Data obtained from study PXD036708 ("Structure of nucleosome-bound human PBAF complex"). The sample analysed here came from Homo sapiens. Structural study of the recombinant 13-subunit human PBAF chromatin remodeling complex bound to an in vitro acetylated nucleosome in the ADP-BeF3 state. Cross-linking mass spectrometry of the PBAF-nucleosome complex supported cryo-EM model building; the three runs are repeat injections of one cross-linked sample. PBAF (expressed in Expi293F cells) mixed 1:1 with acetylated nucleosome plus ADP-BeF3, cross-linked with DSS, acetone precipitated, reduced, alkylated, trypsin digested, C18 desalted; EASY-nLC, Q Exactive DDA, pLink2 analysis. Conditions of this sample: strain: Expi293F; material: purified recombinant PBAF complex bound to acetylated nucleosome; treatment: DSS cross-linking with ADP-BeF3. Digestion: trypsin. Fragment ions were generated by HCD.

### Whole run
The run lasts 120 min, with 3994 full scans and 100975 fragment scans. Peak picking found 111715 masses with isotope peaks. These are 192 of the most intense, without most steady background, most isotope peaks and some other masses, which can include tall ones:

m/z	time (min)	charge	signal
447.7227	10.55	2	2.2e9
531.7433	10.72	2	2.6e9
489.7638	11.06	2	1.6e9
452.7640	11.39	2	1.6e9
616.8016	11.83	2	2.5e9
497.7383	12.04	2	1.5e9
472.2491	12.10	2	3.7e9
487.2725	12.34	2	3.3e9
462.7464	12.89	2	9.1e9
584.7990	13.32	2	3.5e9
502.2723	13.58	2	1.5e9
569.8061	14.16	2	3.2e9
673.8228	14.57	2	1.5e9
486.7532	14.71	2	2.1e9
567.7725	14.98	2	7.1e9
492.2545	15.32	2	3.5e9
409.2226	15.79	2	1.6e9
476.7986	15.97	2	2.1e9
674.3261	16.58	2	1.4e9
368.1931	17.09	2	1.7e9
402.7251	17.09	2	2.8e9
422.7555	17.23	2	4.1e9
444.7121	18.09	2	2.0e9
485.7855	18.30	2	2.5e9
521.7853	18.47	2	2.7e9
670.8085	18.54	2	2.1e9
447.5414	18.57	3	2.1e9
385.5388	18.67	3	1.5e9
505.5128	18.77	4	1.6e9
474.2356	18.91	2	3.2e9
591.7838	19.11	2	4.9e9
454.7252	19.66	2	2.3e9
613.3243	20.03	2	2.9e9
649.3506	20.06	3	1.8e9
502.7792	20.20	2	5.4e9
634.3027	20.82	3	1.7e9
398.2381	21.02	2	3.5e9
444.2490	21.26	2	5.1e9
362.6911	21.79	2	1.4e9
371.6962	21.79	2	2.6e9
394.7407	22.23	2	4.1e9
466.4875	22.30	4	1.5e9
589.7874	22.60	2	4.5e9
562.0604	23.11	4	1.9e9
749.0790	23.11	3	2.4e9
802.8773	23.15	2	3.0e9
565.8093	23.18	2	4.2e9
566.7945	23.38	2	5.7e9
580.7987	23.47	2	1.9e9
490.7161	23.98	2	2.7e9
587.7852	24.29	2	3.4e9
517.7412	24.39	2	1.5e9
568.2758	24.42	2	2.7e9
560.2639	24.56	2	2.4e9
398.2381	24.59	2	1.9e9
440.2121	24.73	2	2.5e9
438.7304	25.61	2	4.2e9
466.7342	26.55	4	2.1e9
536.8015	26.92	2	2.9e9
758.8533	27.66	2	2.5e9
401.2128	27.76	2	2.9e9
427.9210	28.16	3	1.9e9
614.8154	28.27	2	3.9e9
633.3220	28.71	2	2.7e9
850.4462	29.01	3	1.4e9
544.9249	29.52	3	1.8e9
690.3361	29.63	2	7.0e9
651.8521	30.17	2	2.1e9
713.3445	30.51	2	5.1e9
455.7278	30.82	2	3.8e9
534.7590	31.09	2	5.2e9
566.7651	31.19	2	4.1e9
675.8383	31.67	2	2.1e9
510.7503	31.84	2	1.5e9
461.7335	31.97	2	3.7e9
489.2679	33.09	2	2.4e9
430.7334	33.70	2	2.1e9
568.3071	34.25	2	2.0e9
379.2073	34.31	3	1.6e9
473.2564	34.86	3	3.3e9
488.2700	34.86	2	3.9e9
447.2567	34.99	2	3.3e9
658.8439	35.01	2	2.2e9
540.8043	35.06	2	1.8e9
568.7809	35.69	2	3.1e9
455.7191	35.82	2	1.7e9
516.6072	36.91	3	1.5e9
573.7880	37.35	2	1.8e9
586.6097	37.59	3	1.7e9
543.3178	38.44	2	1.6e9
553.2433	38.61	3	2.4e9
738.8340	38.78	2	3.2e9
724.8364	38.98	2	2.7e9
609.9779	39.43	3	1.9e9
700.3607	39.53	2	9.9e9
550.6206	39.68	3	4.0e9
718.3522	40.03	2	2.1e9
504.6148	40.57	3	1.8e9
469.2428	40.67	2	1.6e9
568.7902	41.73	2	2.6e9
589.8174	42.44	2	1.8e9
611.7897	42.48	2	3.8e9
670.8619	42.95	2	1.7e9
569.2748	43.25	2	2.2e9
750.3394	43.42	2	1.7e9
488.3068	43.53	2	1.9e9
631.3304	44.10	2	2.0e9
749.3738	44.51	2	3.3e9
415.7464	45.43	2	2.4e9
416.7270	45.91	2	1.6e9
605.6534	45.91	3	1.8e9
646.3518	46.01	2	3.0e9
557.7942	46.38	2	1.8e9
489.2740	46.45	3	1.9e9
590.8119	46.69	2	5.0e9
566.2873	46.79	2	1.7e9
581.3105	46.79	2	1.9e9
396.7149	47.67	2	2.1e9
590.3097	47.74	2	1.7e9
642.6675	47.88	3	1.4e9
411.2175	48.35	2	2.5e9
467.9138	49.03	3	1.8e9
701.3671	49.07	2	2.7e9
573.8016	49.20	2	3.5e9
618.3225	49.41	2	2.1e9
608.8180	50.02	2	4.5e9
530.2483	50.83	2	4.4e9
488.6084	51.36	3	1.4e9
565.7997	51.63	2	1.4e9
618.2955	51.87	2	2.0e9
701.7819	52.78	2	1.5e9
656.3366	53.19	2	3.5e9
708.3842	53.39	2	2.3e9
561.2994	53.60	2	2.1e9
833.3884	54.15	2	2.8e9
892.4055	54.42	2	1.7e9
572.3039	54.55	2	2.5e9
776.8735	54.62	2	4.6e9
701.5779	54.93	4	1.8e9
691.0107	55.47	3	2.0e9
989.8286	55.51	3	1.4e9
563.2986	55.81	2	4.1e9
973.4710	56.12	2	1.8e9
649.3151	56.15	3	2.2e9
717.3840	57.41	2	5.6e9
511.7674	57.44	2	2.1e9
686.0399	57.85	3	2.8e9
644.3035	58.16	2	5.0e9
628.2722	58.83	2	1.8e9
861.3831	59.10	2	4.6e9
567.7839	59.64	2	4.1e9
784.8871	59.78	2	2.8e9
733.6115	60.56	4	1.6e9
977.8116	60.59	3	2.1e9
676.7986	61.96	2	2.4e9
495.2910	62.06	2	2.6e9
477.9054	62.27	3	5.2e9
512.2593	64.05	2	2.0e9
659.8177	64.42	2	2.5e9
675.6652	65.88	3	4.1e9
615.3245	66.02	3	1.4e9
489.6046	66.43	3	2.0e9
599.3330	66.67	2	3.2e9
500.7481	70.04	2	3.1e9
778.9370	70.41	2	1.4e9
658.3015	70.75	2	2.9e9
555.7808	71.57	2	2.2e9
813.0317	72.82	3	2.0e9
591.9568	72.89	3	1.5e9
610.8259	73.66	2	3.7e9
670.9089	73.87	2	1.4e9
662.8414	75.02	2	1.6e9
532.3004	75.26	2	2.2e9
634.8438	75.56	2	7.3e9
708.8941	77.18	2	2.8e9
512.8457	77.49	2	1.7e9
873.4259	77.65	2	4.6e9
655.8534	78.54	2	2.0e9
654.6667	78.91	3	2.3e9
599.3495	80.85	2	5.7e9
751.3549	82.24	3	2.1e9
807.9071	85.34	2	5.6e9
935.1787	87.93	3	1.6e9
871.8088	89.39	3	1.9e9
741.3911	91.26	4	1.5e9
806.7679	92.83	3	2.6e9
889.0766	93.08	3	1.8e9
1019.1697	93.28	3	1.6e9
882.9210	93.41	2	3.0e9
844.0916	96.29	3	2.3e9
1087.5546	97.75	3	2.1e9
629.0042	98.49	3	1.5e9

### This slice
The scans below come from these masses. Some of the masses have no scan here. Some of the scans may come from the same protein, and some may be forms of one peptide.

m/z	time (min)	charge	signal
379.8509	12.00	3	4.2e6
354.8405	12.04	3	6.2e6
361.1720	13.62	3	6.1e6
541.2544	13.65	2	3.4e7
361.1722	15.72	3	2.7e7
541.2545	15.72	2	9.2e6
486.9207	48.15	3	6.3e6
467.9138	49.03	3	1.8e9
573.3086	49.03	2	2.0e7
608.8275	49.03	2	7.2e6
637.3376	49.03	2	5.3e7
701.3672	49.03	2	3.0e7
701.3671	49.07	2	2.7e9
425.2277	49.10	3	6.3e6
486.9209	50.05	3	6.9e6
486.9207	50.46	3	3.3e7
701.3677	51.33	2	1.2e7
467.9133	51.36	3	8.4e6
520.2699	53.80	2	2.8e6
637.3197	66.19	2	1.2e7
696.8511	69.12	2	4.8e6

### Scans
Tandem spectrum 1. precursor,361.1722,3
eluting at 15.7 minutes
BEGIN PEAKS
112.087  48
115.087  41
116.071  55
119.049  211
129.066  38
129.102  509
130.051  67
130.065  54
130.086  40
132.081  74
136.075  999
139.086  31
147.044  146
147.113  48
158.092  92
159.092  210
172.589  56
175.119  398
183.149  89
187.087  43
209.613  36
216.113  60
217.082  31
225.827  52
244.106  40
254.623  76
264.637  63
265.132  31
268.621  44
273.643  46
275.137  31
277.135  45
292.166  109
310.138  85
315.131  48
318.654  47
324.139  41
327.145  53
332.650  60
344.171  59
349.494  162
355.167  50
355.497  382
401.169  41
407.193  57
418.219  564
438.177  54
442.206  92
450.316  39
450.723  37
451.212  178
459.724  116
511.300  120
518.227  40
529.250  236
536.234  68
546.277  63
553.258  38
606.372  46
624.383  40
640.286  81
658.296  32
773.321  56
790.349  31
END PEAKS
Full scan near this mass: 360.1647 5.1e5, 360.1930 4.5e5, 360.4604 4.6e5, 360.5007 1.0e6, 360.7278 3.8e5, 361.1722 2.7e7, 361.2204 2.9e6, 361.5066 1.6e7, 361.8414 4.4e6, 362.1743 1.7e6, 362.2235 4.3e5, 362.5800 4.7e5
Top hit: YKN(+0.98)EQGWR, probability 0.99
Interpreted peaks: R-NH3 immonium 112.09, Y immonium 136.08, y1-NH3 158.09, W immonium 159.09, y2-NH3²⁺ 172.59, y1 175.12, y3²⁺ 209.61, internal GW-CO 216.11, internal GW 244.11, y4-NH3²⁺ 265.13, b4²⁺ 268.62, y4²⁺ 273.64, b2-NH3 275.14, b2 292.17, internal EQG 315.13, b5-NH3²⁺ 324.14, b5²⁺ 332.65, y2-NH3 344.17, precursor-H2O³⁺ 355.17, precursor-NH3³⁺ 355.50, b3 407.19, y3 418.22, y7-H2O²⁺ 450.72, y7-NH3²⁺ 451.21, y7²⁺ 459.72, b4-H2O 518.23, y4-NH3 529.25, b4 536.23, y4 546.28, y5-NH3 658.30, y6-NH3 773.32, y6 790.35

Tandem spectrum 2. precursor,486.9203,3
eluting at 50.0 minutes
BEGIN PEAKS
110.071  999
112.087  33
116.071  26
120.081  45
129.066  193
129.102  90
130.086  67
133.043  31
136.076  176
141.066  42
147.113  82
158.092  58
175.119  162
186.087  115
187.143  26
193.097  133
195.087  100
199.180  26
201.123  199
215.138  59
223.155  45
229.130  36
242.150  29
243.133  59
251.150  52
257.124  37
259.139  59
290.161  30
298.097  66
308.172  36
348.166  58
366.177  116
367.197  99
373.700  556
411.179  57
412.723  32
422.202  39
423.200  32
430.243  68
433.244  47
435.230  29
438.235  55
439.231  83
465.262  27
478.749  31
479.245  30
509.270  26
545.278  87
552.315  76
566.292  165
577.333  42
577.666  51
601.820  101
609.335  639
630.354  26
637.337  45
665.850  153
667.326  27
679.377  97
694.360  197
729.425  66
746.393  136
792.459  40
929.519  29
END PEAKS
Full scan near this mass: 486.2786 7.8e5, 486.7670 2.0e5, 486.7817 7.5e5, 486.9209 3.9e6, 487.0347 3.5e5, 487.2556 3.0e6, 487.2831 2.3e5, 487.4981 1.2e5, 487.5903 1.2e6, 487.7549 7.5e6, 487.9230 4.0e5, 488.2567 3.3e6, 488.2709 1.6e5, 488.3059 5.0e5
Top hit: no reliable match

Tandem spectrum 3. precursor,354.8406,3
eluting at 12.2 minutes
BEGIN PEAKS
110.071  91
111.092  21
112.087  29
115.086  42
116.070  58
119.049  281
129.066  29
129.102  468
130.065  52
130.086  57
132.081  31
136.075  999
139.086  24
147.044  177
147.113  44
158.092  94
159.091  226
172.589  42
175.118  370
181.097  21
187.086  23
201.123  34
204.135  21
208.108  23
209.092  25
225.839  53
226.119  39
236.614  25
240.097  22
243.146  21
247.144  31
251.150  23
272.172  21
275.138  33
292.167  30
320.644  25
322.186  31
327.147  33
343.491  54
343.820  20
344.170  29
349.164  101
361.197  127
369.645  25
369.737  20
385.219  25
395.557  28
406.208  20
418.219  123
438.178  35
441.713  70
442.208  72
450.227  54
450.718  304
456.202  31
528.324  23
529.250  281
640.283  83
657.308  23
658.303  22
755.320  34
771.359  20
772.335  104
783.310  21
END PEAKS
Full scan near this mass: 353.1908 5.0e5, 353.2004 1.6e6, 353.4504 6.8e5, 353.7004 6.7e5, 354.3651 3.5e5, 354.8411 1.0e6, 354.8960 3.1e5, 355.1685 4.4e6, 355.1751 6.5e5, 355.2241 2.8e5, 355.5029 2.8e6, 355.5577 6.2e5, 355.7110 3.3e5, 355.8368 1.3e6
Relative to scan 1, this peptide measures about 18.99 Da lighter. Recurring here: scan 1's b2, y1 and y3. Moved by the same mass, divided by the ion's charge: scan 1's y6 to 771.36, y7²⁺ to 450.23.
Top hit: YKNE(-18.01)QGWR, probability 0.90
Interpreted peaks: R-NH3 immonium 112.09, Y immonium 136.08, y1-NH3 158.09, W immonium 159.09, y2-NH3²⁺ 172.59, y1 175.12, internal E(-18.01)Q 240.10, internal KN 243.15, b2-NH3 275.14, b2 292.17, y5-NH3²⁺ 320.64, y2-NH3 344.17, precursor-NH3³⁺ 349.16, y2 361.20, b3 406.21, y3 418.22, y7-NH3²⁺ 441.71, y7²⁺ 450.23, y4-NH3 529.25, y5-NH3 640.28, y5 657.31, y6 771.36

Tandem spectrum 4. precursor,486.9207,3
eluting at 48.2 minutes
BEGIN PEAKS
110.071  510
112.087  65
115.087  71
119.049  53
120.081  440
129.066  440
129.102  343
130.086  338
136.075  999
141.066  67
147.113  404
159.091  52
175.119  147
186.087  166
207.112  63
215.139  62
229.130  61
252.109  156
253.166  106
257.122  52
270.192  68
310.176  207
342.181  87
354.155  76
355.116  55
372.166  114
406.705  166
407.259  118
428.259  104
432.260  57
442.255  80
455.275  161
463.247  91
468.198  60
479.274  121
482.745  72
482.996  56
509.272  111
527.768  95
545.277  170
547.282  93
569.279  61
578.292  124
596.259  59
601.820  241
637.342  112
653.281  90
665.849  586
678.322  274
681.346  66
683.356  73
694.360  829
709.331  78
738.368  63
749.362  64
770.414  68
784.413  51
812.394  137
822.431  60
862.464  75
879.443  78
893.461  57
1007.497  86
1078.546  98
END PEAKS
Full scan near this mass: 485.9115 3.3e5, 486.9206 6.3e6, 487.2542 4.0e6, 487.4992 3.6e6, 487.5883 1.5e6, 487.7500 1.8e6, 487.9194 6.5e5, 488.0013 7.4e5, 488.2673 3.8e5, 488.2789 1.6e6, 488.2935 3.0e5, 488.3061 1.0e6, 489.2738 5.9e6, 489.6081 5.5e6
Top hit: AGGALC(+57.02)H(+57.02)ILGAAYK, probability 0.70; alternatively something unlisted, probability 0.30
Interpreted peaks: H immonium 110.07, b2 129.07, y1-H2O 129.10, y1-NH3 130.09, Y immonium 136.08, y1 147.11, b3 186.09, a4 229.13, b4 257.12, y2 310.18, internal C(+57.02)H(+57.02) 355.12, internal LC(+57.02)H(+57.02) 468.20, y5 509.27, y9²⁺ 545.28, y10²⁺ 601.82, y11²⁺ 637.34, y12²⁺ 665.85, y13²⁺ 694.36, b11 1078.55

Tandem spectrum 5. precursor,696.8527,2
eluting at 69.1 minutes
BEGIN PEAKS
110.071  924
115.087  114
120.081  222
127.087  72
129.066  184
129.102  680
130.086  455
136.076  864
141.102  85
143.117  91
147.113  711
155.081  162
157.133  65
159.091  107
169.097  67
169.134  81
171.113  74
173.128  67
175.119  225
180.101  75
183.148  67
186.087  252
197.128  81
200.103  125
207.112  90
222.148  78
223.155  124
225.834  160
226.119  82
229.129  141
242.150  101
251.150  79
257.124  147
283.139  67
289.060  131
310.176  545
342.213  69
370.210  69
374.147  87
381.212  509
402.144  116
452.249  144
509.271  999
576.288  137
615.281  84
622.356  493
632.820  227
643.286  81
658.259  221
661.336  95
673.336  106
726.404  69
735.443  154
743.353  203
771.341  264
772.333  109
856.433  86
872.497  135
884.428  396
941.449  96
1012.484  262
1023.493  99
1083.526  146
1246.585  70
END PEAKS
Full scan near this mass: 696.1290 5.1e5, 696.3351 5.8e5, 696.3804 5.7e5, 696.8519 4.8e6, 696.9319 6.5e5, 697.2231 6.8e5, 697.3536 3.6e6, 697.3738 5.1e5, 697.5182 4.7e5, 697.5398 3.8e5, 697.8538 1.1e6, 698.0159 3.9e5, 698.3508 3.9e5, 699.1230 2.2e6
Top hit: AGGALC(+47.98)HILGAAYK, probability 0.90
Interpreted peaks: H immonium 110.07, b2 129.07, y1-H2O 129.10, y1-NH3 130.09, Y immonium 136.08, internal LG-CO 143.12, y1 147.11, internal LG 171.11, b3 186.09, internal GAA 200.10, internal HI-CO 223.16, a4 229.13, internal GAL 242.15, internal HI 251.15, b4 257.12, internal C(+47.98)H 289.06, y2 310.18, a5 342.21, b5 370.21, y3 381.21, internal LC(+47.98)H 402.14, y4 452.25, y5 509.27, y6 622.36, y12²⁺ 632.82, b7 658.26, y13²⁺ 661.34, y7 735.44, a8 743.35, b8 771.34, a9 856.43, y8 872.50, b9 884.43, b10 941.45, b11 1012.48, y9 1023.49, b12 1083.53, b13 1246.59

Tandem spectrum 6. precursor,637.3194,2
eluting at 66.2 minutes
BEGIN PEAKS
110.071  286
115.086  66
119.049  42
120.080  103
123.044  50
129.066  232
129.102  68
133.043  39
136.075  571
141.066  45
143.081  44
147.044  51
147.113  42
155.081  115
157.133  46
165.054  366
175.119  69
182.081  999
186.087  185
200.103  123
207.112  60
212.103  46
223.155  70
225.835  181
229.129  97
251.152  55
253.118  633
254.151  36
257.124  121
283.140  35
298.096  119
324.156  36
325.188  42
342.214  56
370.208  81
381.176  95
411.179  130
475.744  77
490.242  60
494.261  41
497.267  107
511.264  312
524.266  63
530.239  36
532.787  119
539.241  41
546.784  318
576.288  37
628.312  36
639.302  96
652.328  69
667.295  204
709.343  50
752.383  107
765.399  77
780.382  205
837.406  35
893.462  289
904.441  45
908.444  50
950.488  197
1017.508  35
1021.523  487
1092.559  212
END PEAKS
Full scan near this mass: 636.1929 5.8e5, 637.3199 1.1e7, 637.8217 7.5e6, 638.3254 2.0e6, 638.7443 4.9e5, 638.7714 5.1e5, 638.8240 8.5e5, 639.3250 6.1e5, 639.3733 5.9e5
Compared with scan 5, this peptide measures about 119.07 Da lighter. Shared peaks include scan 5's b2, b3, b4 and b5. Moved by the same mass: scan 5's y9 to 904.44 (y8 here).
Top hit: AGGALC(+57.02)HILGAAY, probability 0.99
Interpreted peaks: H immonium 110.07, internal AA-CO 115.09, b2 129.07, C(cam) immonium 133.04, Y immonium 136.08, internal AA 143.08, y1 182.08, b3 186.09, internal GAA 200.10, internal HI-CO 223.16, a4 229.13, internal HI 251.15, y2 253.12, b4 257.12, internal C(+57.02)H 298.10, y3 324.16, a5 342.21, b5 370.21, y4 381.18, internal LC(+57.02)H 411.18, b10²⁺ 475.74, y5 494.26, b11²⁺ 511.26, internal LC(+57.02)HI 524.27, b6 530.24, b12²⁺ 546.78, precursor-H2O²⁺ 628.31, a7 639.30, b7 667.30, a8 752.38, b8 780.38, b9 893.46, y8 904.44, b10 950.49, y9 1017.51, b11 1021.52, b12 1092.56

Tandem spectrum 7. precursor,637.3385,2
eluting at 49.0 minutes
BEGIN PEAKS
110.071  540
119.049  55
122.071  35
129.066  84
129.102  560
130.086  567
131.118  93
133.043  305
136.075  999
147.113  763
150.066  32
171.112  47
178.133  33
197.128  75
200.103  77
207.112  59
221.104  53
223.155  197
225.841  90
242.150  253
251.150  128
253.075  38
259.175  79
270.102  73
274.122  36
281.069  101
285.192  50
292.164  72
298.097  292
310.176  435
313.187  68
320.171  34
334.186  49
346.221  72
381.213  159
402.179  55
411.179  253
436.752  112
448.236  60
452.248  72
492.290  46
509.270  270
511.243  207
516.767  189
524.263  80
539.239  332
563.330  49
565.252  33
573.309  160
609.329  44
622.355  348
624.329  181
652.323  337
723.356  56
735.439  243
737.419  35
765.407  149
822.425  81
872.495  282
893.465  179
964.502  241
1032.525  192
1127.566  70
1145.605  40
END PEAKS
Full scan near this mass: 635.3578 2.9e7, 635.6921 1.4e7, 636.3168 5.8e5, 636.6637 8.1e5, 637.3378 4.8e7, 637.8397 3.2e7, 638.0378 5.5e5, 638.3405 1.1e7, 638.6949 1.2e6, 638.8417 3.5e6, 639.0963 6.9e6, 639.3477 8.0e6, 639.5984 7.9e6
Compared with scan 5, this peptide measures about 119.03 Da lighter. Recurring here: scan 5's y1, y2, y3, y4, y5, y6, y7 and y8. Shifted by that mass: that scan's b7 to 539.24 (b5 here), b8 to 652.32 (b6 here), b9 to 765.41 (b7 here), b10 to 822.43 (b8 here), b11 to 893.47 (b9 here).
Top hit: GALC(+57.02)HILGAAYK, probability 0.99
Interpreted peaks: H immonium 110.07, b2 129.07, y1-H2O 129.10, y1-NH3 130.09, C(cam) immonium 133.04, Y immonium 136.08, y1 147.11, internal LG 171.11, internal GAA 200.10, internal HI-CO 223.16, b3 242.15, internal HI 251.15, internal C(+57.02)H-CO 270.10, internal LC(+57.02) 274.12, y2-H2O 292.16, internal C(+57.02)H 298.10, y2 310.18, internal LGAA 313.19, y3 381.21, b4 402.18, internal LC(+57.02)H 411.18, y8²⁺ 436.75, y4 452.25, y5 509.27, a5 511.24, y9²⁺ 516.77, internal LC(+57.02)HI 524.26, b5 539.24, y10²⁺ 573.31, y6 622.36, a6 624.33, b6 652.32, y7 735.44, b7 765.41, b8 822.43, y8 872.50, b9 893.47, b10 964.50, y9 1032.53, b11 1127.57, y10 1145.61

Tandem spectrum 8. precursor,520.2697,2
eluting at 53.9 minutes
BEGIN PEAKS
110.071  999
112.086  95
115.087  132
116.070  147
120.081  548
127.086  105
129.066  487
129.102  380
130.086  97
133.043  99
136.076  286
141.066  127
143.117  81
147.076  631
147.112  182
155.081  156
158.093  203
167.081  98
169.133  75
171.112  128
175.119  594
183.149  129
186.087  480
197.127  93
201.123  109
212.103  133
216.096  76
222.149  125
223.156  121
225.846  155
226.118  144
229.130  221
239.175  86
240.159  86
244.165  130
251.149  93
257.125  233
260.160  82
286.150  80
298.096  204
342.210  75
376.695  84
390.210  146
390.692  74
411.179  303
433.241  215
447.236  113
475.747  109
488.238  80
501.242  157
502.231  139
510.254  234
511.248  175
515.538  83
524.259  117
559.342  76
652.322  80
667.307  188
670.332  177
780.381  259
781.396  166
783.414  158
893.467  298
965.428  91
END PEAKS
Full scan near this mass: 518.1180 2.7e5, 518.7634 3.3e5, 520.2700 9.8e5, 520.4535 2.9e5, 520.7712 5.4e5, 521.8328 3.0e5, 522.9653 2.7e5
Compared with scan 6, the neutral mass is about 234.10 Da lighter. Recurring here: scan 6's b2, b3, b4, b8, b9 and b10²⁺. Shifted by that mass: that scan's y4 to 147.08 (y2 here), y5 to 260.16 (y3 here), y8 to 670.33 (y6 here), y9 to 783.41 (y7 here).
Top hit: AGGALC(+57.02)HILGA, probability 0.99
Interpreted peaks: H immonium 110.07, b2 129.07, C(cam) immonium 133.04, y2 147.08, a3 158.09, b3 186.09, a4 229.13, b4 257.13, y3 260.16, b8²⁺ 390.69, internal LC(+57.02)H 411.18, b9²⁺ 447.24, b10²⁺ 475.75, y6 670.33, b8 780.38, y7 783.41, b9 893.47

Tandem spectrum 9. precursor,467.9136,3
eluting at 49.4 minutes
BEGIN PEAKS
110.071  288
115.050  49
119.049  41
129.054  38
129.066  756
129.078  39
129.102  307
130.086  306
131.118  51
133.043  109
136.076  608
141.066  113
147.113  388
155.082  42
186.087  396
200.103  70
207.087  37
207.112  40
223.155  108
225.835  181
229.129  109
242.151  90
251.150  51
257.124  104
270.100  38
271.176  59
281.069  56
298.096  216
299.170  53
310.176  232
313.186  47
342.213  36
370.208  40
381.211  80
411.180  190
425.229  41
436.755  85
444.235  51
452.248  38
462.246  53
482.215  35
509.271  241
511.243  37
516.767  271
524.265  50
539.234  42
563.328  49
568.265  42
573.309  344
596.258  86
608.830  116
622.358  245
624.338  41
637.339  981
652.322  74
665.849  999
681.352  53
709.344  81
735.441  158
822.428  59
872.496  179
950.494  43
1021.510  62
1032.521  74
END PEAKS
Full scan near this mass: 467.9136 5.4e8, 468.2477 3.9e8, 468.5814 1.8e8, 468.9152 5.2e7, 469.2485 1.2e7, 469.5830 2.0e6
Against scan 5, the neutral mass is about 9.03 Da heavier. Shared peaks include that scan's y1, y2, y3, y4, y5, y6, y7 and y8. Shifted by that mass, divided by the ion's charge: scan 5's b10 to 950.49, y9 to 1032.52, y12²⁺ to 637.34, y13²⁺ to 665.85.
Top hit: AGGALC(+57.02)HILGAAYK, probability 0.99
Interpreted peaks: H immonium 110.07, internal GG 115.05, b2 129.07, y1-H2O 129.10, y1-NH3 130.09, C(cam) immonium 133.04, Y immonium 136.08, y1 147.11, b3 186.09, internal GAA 200.10, internal HI-CO 223.16, a4 229.13, internal GAL 242.15, internal HI 251.15, b4 257.12, internal C(+57.02)H-CO 270.10, internal C(+57.02)H 298.10, internal GGAL 299.17, y2 310.18, internal LGAA 313.19, a5 342.21, b5 370.21, y3 381.21, internal LC(+57.02)H 411.18, y12³⁺ 425.23, y8²⁺ 436.76, y13³⁺ 444.24, y4 452.25, internal ALC(+57.02)H 482.22, y5 509.27, y9²⁺ 516.77, internal LC(+57.02)HI 524.27, y10²⁺ 573.31, y11²⁺ 608.83, y6 622.36, y12²⁺ 637.34, y13²⁺ 665.85, y7 735.44, y8 872.50, b10 950.49, y9 1032.52

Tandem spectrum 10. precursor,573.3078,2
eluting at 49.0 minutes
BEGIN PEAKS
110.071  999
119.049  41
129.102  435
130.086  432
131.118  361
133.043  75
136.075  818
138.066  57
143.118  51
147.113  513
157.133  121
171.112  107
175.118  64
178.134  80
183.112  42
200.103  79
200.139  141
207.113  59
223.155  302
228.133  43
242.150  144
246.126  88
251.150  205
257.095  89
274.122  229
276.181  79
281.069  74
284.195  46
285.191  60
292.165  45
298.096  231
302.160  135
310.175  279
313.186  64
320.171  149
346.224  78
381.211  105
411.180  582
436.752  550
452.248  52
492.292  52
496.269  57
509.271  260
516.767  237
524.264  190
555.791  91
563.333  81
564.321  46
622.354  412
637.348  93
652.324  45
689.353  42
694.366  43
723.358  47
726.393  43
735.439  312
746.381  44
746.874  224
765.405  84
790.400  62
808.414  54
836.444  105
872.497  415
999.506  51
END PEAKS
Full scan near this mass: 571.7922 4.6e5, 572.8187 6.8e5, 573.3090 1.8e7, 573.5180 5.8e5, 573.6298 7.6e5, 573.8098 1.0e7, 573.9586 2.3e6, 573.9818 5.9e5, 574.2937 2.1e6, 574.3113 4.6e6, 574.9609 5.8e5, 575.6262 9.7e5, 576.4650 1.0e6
Against scan 7, the neutral mass is about 128.06 Da lighter. The two peak together, so the shorter may have broken off the longer in the ion source. Recurring here: that scan's y3, y4, y5, y6, y7, y8, y8²⁺ and y9²⁺. Shifted by that mass: that scan's b4 to 274.12 (b2 here), b5 to 411.18 (b3 here), b6 to 524.26 (b4 here), b7 to 637.35 (b5 here), b8 to 694.37 (b6 here).
Top hit: LC(+57.02)HILGAAYK, probability 0.99
Interpreted peaks: H immonium 110.07, y1-H2O 129.10, y1-NH3 130.09, C(cam) immonium 133.04, Y immonium 136.08, internal LG-CO 143.12, y1 147.11, internal LG 171.11, internal GAA 200.10, internal HI-CO 223.16, internal LGA 242.15, a2 246.13, internal HI 251.15, b2 274.12, internal ILG 284.20, y2-H2O 292.17, internal C(+57.02)H 298.10, y2 310.18, internal LGAA 313.19, y3 381.21, b3 411.18, y8²⁺ 436.75, y4 452.25, a4 496.27, y5 509.27, y9²⁺ 516.77, b4 524.26, y6 622.35, b5 637.35, b6 694.37, y7 735.44, b7 765.41, b8 836.44, y8 872.50, b9 999.51

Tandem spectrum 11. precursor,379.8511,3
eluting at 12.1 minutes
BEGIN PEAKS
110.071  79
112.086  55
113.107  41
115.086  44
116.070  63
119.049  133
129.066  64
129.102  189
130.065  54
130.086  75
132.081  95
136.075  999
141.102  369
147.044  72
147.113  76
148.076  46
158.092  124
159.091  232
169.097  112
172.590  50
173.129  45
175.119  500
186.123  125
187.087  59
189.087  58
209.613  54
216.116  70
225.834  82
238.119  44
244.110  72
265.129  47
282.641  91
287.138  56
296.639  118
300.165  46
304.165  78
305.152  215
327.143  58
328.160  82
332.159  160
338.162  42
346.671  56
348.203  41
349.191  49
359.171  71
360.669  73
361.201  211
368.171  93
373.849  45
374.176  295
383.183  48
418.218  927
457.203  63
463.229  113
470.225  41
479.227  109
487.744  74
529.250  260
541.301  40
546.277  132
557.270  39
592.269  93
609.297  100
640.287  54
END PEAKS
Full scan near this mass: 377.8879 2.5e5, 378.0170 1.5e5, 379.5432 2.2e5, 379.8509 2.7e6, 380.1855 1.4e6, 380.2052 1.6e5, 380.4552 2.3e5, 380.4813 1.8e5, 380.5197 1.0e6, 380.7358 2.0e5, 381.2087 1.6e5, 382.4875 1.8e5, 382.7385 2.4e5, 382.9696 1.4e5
Against scan 1, the neutral mass is about 56.04 Da heavier. The peaks in common include that scan's y1, y3, y3²⁺ and y4. Shifted by that mass, divided by the ion's charge: that scan's b3 to 463.23, b4 to 592.27, b4²⁺ to 296.64, b5²⁺ to 360.67, y7²⁺ to 487.74.
Top hit: YK(+57.02)NEQGWR, probability 0.75; alternatively (+57.02)-YKNEQGWR, probability 0.10
Interpreted peaks (top candidate): R-NH3 immonium 112.09, Y immonium 136.08, y1-NH3 158.09, W immonium 159.09, y2-NH3²⁺ 172.59, y1 175.12, y3²⁺ 209.61, y4-NH3²⁺ 265.13, b4²⁺ 296.64, internal K(+57.02)N 300.17, b2-NH3 332.16, y5²⁺ 338.16, b2 349.19, b5²⁺ 360.67, y2 361.20, precursor-H2O³⁺ 373.85, precursor-NH3³⁺ 374.18, y3 418.22, b3 463.23, y7-NH3²⁺ 479.23, y7²⁺ 487.74, y4-NH3 529.25, y4 546.28, internal K(+57.02)NEQ 557.27, b4 592.27

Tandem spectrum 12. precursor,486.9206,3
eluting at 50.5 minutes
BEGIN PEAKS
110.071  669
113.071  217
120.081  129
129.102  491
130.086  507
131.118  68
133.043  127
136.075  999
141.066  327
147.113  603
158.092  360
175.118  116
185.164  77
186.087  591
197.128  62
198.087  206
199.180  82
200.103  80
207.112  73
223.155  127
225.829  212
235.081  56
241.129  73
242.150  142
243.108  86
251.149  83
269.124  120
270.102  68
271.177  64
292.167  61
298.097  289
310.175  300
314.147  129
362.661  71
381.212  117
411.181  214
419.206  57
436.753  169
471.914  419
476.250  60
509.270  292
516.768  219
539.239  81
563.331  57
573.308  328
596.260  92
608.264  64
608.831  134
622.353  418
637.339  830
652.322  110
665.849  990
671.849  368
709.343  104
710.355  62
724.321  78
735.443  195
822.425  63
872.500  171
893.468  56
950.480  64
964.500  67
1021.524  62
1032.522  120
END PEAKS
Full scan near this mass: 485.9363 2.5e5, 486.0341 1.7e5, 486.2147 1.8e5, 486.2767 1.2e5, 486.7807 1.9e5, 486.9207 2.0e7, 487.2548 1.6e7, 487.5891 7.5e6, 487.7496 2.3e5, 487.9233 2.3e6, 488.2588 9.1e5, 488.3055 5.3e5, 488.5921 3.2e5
Compared with scan 9, this peptide measures about 57.02 Da heavier. The peaks in common include that scan's y8, y8²⁺, y9, y9²⁺, y10²⁺, y11²⁺, y12²⁺ and y13²⁺. Shifted by that mass: that scan's b2 to 186.09, b3 to 243.11, b4 to 314.15.
Top hit: (+57.02)-AGGALC(+57.02)HILGAAYK, probability 0.80; alternatively something unlisted, probability 0.20
Interpreted peaks: H immonium 110.07, y1-H2O 129.10, y1-NH3 130.09, C(cam) immonium 133.04, Y immonium 136.08, y1 147.11, a2 158.09, b2 186.09, internal GAA 200.10, internal HI-CO 223.16, internal GAL 242.15, b3 243.11, internal HI 251.15, internal C(+57.02)H-CO 270.10, y2-H2O 292.17, internal C(+57.02)H 298.10, y2 310.18, b4 314.15, b7²⁺ 362.66, y3 381.21, internal LC(+57.02)H 411.18, b8²⁺ 419.21, y8²⁺ 436.75, y5 509.27, y9²⁺ 516.77, y10²⁺ 573.31, y11²⁺ 608.83, y6 622.35, y12²⁺ 637.34, y13²⁺ 665.85, b7 724.32, y7 735.44, y8 872.50, b9 950.48, y9 1032.52

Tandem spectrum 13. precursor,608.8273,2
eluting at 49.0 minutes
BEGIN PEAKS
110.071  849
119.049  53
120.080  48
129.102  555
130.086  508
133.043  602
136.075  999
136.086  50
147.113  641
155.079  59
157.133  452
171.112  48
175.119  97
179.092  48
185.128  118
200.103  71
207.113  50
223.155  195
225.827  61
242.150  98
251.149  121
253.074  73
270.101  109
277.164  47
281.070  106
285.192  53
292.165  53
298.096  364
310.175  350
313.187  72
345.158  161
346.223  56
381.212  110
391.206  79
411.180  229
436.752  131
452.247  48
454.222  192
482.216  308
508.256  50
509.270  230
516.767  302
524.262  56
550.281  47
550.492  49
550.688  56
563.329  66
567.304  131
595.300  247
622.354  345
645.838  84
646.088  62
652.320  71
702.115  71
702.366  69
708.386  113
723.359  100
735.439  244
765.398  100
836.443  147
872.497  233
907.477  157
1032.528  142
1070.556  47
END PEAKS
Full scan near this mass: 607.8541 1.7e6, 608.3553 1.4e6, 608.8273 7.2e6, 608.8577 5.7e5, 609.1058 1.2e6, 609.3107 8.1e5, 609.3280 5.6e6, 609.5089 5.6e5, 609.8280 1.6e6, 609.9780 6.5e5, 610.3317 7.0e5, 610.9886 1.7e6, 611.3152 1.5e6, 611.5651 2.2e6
Compared with scan 7, this peptide measures about 57.02 Da lighter. The two peak together, so the shorter may have broken off the longer in the ion source. Shared peaks include scan 7's y4, y5, y6, y7, y8, y8²⁺, y9 and y9²⁺. Moved by the same mass: that scan's b3 to 185.13 (b2 here), b4 to 345.16 (b3 here), b5 to 482.22 (b4 here), b6 to 595.30 (b5 here), b7 to 708.39 (b6 here).
Top hit: ALC(+57.02)HILGAAYK, probability 0.99
Interpreted peaks: H immonium 110.07, y1-H2O 129.10, y1-NH3 130.09, C(cam) immonium 133.04, Y immonium 136.08, y1 147.11, a2 157.13, internal LG 171.11, b2 185.13, internal GAA 200.10, internal HI-CO 223.16, internal LGA 242.15, internal HI 251.15, internal C(+57.02)H-CO 270.10, y2-H2O 292.17, internal C(+57.02)H 298.10, y2 310.18, internal LGAA 313.19, b3 345.16, y3 381.21, internal LC(+57.02)H 411.18, y8²⁺ 436.75, y4 452.25, a4 454.22, b4 482.22, y9-NH3²⁺ 508.26, y5 509.27, y9²⁺ 516.77, internal LC(+57.02)HI 524.26, a5 567.30, b5 595.30, y6 622.35, b6 708.39, y7 735.44, b8 836.44, y8 872.50, b9 907.48, y9 1032.53

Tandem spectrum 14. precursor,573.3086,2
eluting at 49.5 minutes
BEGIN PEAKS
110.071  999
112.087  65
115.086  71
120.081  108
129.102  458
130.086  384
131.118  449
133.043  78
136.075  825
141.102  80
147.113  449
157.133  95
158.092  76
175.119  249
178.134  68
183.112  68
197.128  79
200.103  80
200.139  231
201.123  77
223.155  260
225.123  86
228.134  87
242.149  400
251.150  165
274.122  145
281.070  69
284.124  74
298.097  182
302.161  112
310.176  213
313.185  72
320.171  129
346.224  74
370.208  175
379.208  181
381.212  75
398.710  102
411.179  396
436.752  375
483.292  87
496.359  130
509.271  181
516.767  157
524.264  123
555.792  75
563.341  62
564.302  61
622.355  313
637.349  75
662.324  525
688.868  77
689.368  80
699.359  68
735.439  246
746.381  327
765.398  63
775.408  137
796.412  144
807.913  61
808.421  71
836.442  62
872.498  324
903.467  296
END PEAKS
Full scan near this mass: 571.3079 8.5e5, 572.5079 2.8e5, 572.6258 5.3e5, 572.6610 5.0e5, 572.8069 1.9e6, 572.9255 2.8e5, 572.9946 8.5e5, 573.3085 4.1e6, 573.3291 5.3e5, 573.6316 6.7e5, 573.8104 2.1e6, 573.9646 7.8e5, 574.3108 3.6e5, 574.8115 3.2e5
Same precursor as scan 10. Shared peaks include that scan's y2, y3, y5, y6, y7, y8, y8²⁺ and y9²⁺.
Top hit: LC(+57.02)HILGAAYK, probability 0.99
Interpreted peaks: H immonium 110.07, y1-H2O 129.10, y1-NH3 130.09, C(cam) immonium 133.04, Y immonium 136.08, y1 147.11, internal GAA 200.10, internal HI-CO 223.16, internal LGA 242.15, internal HI 251.15, b2 274.12, internal C(+57.02)H 298.10, y2 310.18, internal LGAA 313.19, y3 381.21, b3 411.18, y8²⁺ 436.75, y5 509.27, y9²⁺ 516.77, b4 524.26, precursor-H2O²⁺ 564.30, y6 622.36, b5 637.35, y7 735.44, b8 836.44, y8 872.50

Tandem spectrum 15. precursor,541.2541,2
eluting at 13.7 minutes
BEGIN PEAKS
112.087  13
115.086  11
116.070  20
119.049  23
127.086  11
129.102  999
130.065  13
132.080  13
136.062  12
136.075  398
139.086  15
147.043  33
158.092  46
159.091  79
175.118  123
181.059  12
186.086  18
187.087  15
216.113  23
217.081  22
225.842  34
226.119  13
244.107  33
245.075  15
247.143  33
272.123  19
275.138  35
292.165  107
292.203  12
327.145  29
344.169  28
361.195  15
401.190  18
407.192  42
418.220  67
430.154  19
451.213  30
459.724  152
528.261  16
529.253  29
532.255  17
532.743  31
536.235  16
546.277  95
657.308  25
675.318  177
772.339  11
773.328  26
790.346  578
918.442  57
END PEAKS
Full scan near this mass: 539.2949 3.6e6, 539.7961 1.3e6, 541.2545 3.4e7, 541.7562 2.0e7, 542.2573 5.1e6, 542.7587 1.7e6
Same neutral mass as scan 1, in a different charge state, but 2 min earlier. Recurring here: that scan's b2, b3, b4, y1, y3, y4, y6 and y7²⁺.
Top hit: YKN(+0.98)EQGWR, probability 0.99
Interpreted peaks: R-NH3 immonium 112.09, Y immonium 136.08, y1-NH3 158.09, W immonium 159.09, y1 175.12, internal QG 186.09, internal GW-CO 216.11, internal N(+0.98)E-CO 217.08, internal GW 244.11, internal N(+0.98)E 245.08, b2-NH3 275.14, b2 292.17, y2-NH3 344.17, y2 361.20, y3-NH3 401.19, b3 407.19, y3 418.22, internal N(+0.98)EQG 430.15, y7-NH3²⁺ 451.21, y7²⁺ 459.72, y4-NH3 529.25, precursor-H2O²⁺ 532.26, precursor-NH3²⁺ 532.74, b4 536.24, y4 546.28, y5-H2O 657.31, y5 675.32, y6-H2O 772.34, y6-NH3 773.33, y6 790.35, y7 918.44

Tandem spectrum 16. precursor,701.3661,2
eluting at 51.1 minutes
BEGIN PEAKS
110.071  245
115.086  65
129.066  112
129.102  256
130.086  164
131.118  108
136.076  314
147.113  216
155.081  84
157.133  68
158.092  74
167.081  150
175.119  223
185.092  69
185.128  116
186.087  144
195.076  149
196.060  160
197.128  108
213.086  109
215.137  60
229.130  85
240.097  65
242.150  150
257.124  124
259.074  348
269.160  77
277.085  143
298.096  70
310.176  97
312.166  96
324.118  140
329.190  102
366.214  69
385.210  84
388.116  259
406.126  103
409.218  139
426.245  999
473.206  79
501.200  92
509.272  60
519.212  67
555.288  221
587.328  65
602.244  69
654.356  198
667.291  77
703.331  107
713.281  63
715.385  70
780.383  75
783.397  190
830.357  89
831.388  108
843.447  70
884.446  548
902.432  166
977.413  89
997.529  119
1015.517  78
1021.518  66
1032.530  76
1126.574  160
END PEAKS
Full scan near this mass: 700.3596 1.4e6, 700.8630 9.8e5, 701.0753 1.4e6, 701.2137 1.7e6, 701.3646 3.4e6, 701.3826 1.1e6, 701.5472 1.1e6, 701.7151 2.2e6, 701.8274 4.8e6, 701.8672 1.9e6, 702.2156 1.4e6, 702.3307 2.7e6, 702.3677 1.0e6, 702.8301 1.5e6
The same neutral mass as scan 9, at another charge, but 2 min later. The peaks in common include that scan's b2, b3, b4, y1, y2, y5 and y9.
Top hit: AGGALC(+57.02)HILGAAYK, probability 0.99
Interpreted peaks: H immonium 110.07, b2 129.07, y1-H2O 129.10, y1-NH3 130.09, Y immonium 136.08, y1 147.11, a3 158.09, b3 186.09, a4 229.13, internal GAL 242.15, b4 257.12, y2 310.18, y5 509.27, b8 780.38, b11 1021.52, y9 1032.53
Probable co-eluting peptide: EM(+15.99)EITEVEPPGR (2+, m/z 701.83): y1 175.12, b2 277.09, b3 406.13, y4 426.25, b4 519.21, y5 555.29, y6 654.36, y7 783.40, y8 884.45, b8 977.41, y9 997.53, y10 1126.57

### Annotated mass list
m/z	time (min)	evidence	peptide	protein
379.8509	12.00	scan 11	YK(+57.02)NEQGWR (site uncertain)	SMARCC1
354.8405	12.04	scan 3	YKNE(-18.01)QGWR	SMARCC1
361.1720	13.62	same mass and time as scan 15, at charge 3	YKN(+0.98)EQGWR	SMARCC1
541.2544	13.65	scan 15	YKN(+0.98)EQGWR	SMARCC1
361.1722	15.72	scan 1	YKN(+0.98)EQGWR	SMARCC1
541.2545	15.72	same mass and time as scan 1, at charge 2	YKN(+0.98)EQGWR	SMARCC1
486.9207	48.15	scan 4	AGGALC(+57.02)H(+57.02)ILGAAYK (uncertain)	SMARCC1, if the peptide is right
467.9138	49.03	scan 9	AGGALC(+57.02)HILGAAYK	SMARCC1
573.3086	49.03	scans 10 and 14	LC(+57.02)HILGAAYK	SMARCC1
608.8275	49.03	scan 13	ALC(+57.02)HILGAAYK	SMARCC1
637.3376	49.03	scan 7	GALC(+57.02)HILGAAYK	SMARCC1
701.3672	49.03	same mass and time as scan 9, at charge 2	AGGALC(+57.02)HILGAAYK	SMARCC1
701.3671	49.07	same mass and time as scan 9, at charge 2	AGGALC(+57.02)HILGAAYK	SMARCC1
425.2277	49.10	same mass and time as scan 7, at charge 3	GALC(+57.02)HILGAAYK	SMARCC1
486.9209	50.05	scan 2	not assigned	-
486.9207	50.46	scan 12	(+57.02)-AGGALC(+57.02)HILGAAYK (uncertain)	SMARCC1, if the peptide is right
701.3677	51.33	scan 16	AGGALC(+57.02)HILGAAYK	SMARCC1
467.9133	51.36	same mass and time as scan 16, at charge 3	AGGALC(+57.02)HILGAAYK	SMARCC1
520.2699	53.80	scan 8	AGGALC(+57.02)HILGA	SMARCC1
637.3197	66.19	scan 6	AGGALC(+57.02)HILGAAY	SMARCC1
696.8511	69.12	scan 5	AGGALC(+47.98)HILGAAYK	SMARCC1

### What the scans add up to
- Scans 1, 3, 5, 6, 7, 8, 9, 10, 11, 13, 14, 15 and 16: 7 peptides of SWI/SNF complex subunit SMARCC1 (SMARCC1, Q92922). These scans cover residues 114-135 of its 1105 residues. Scans 4 and 12 may belong here too.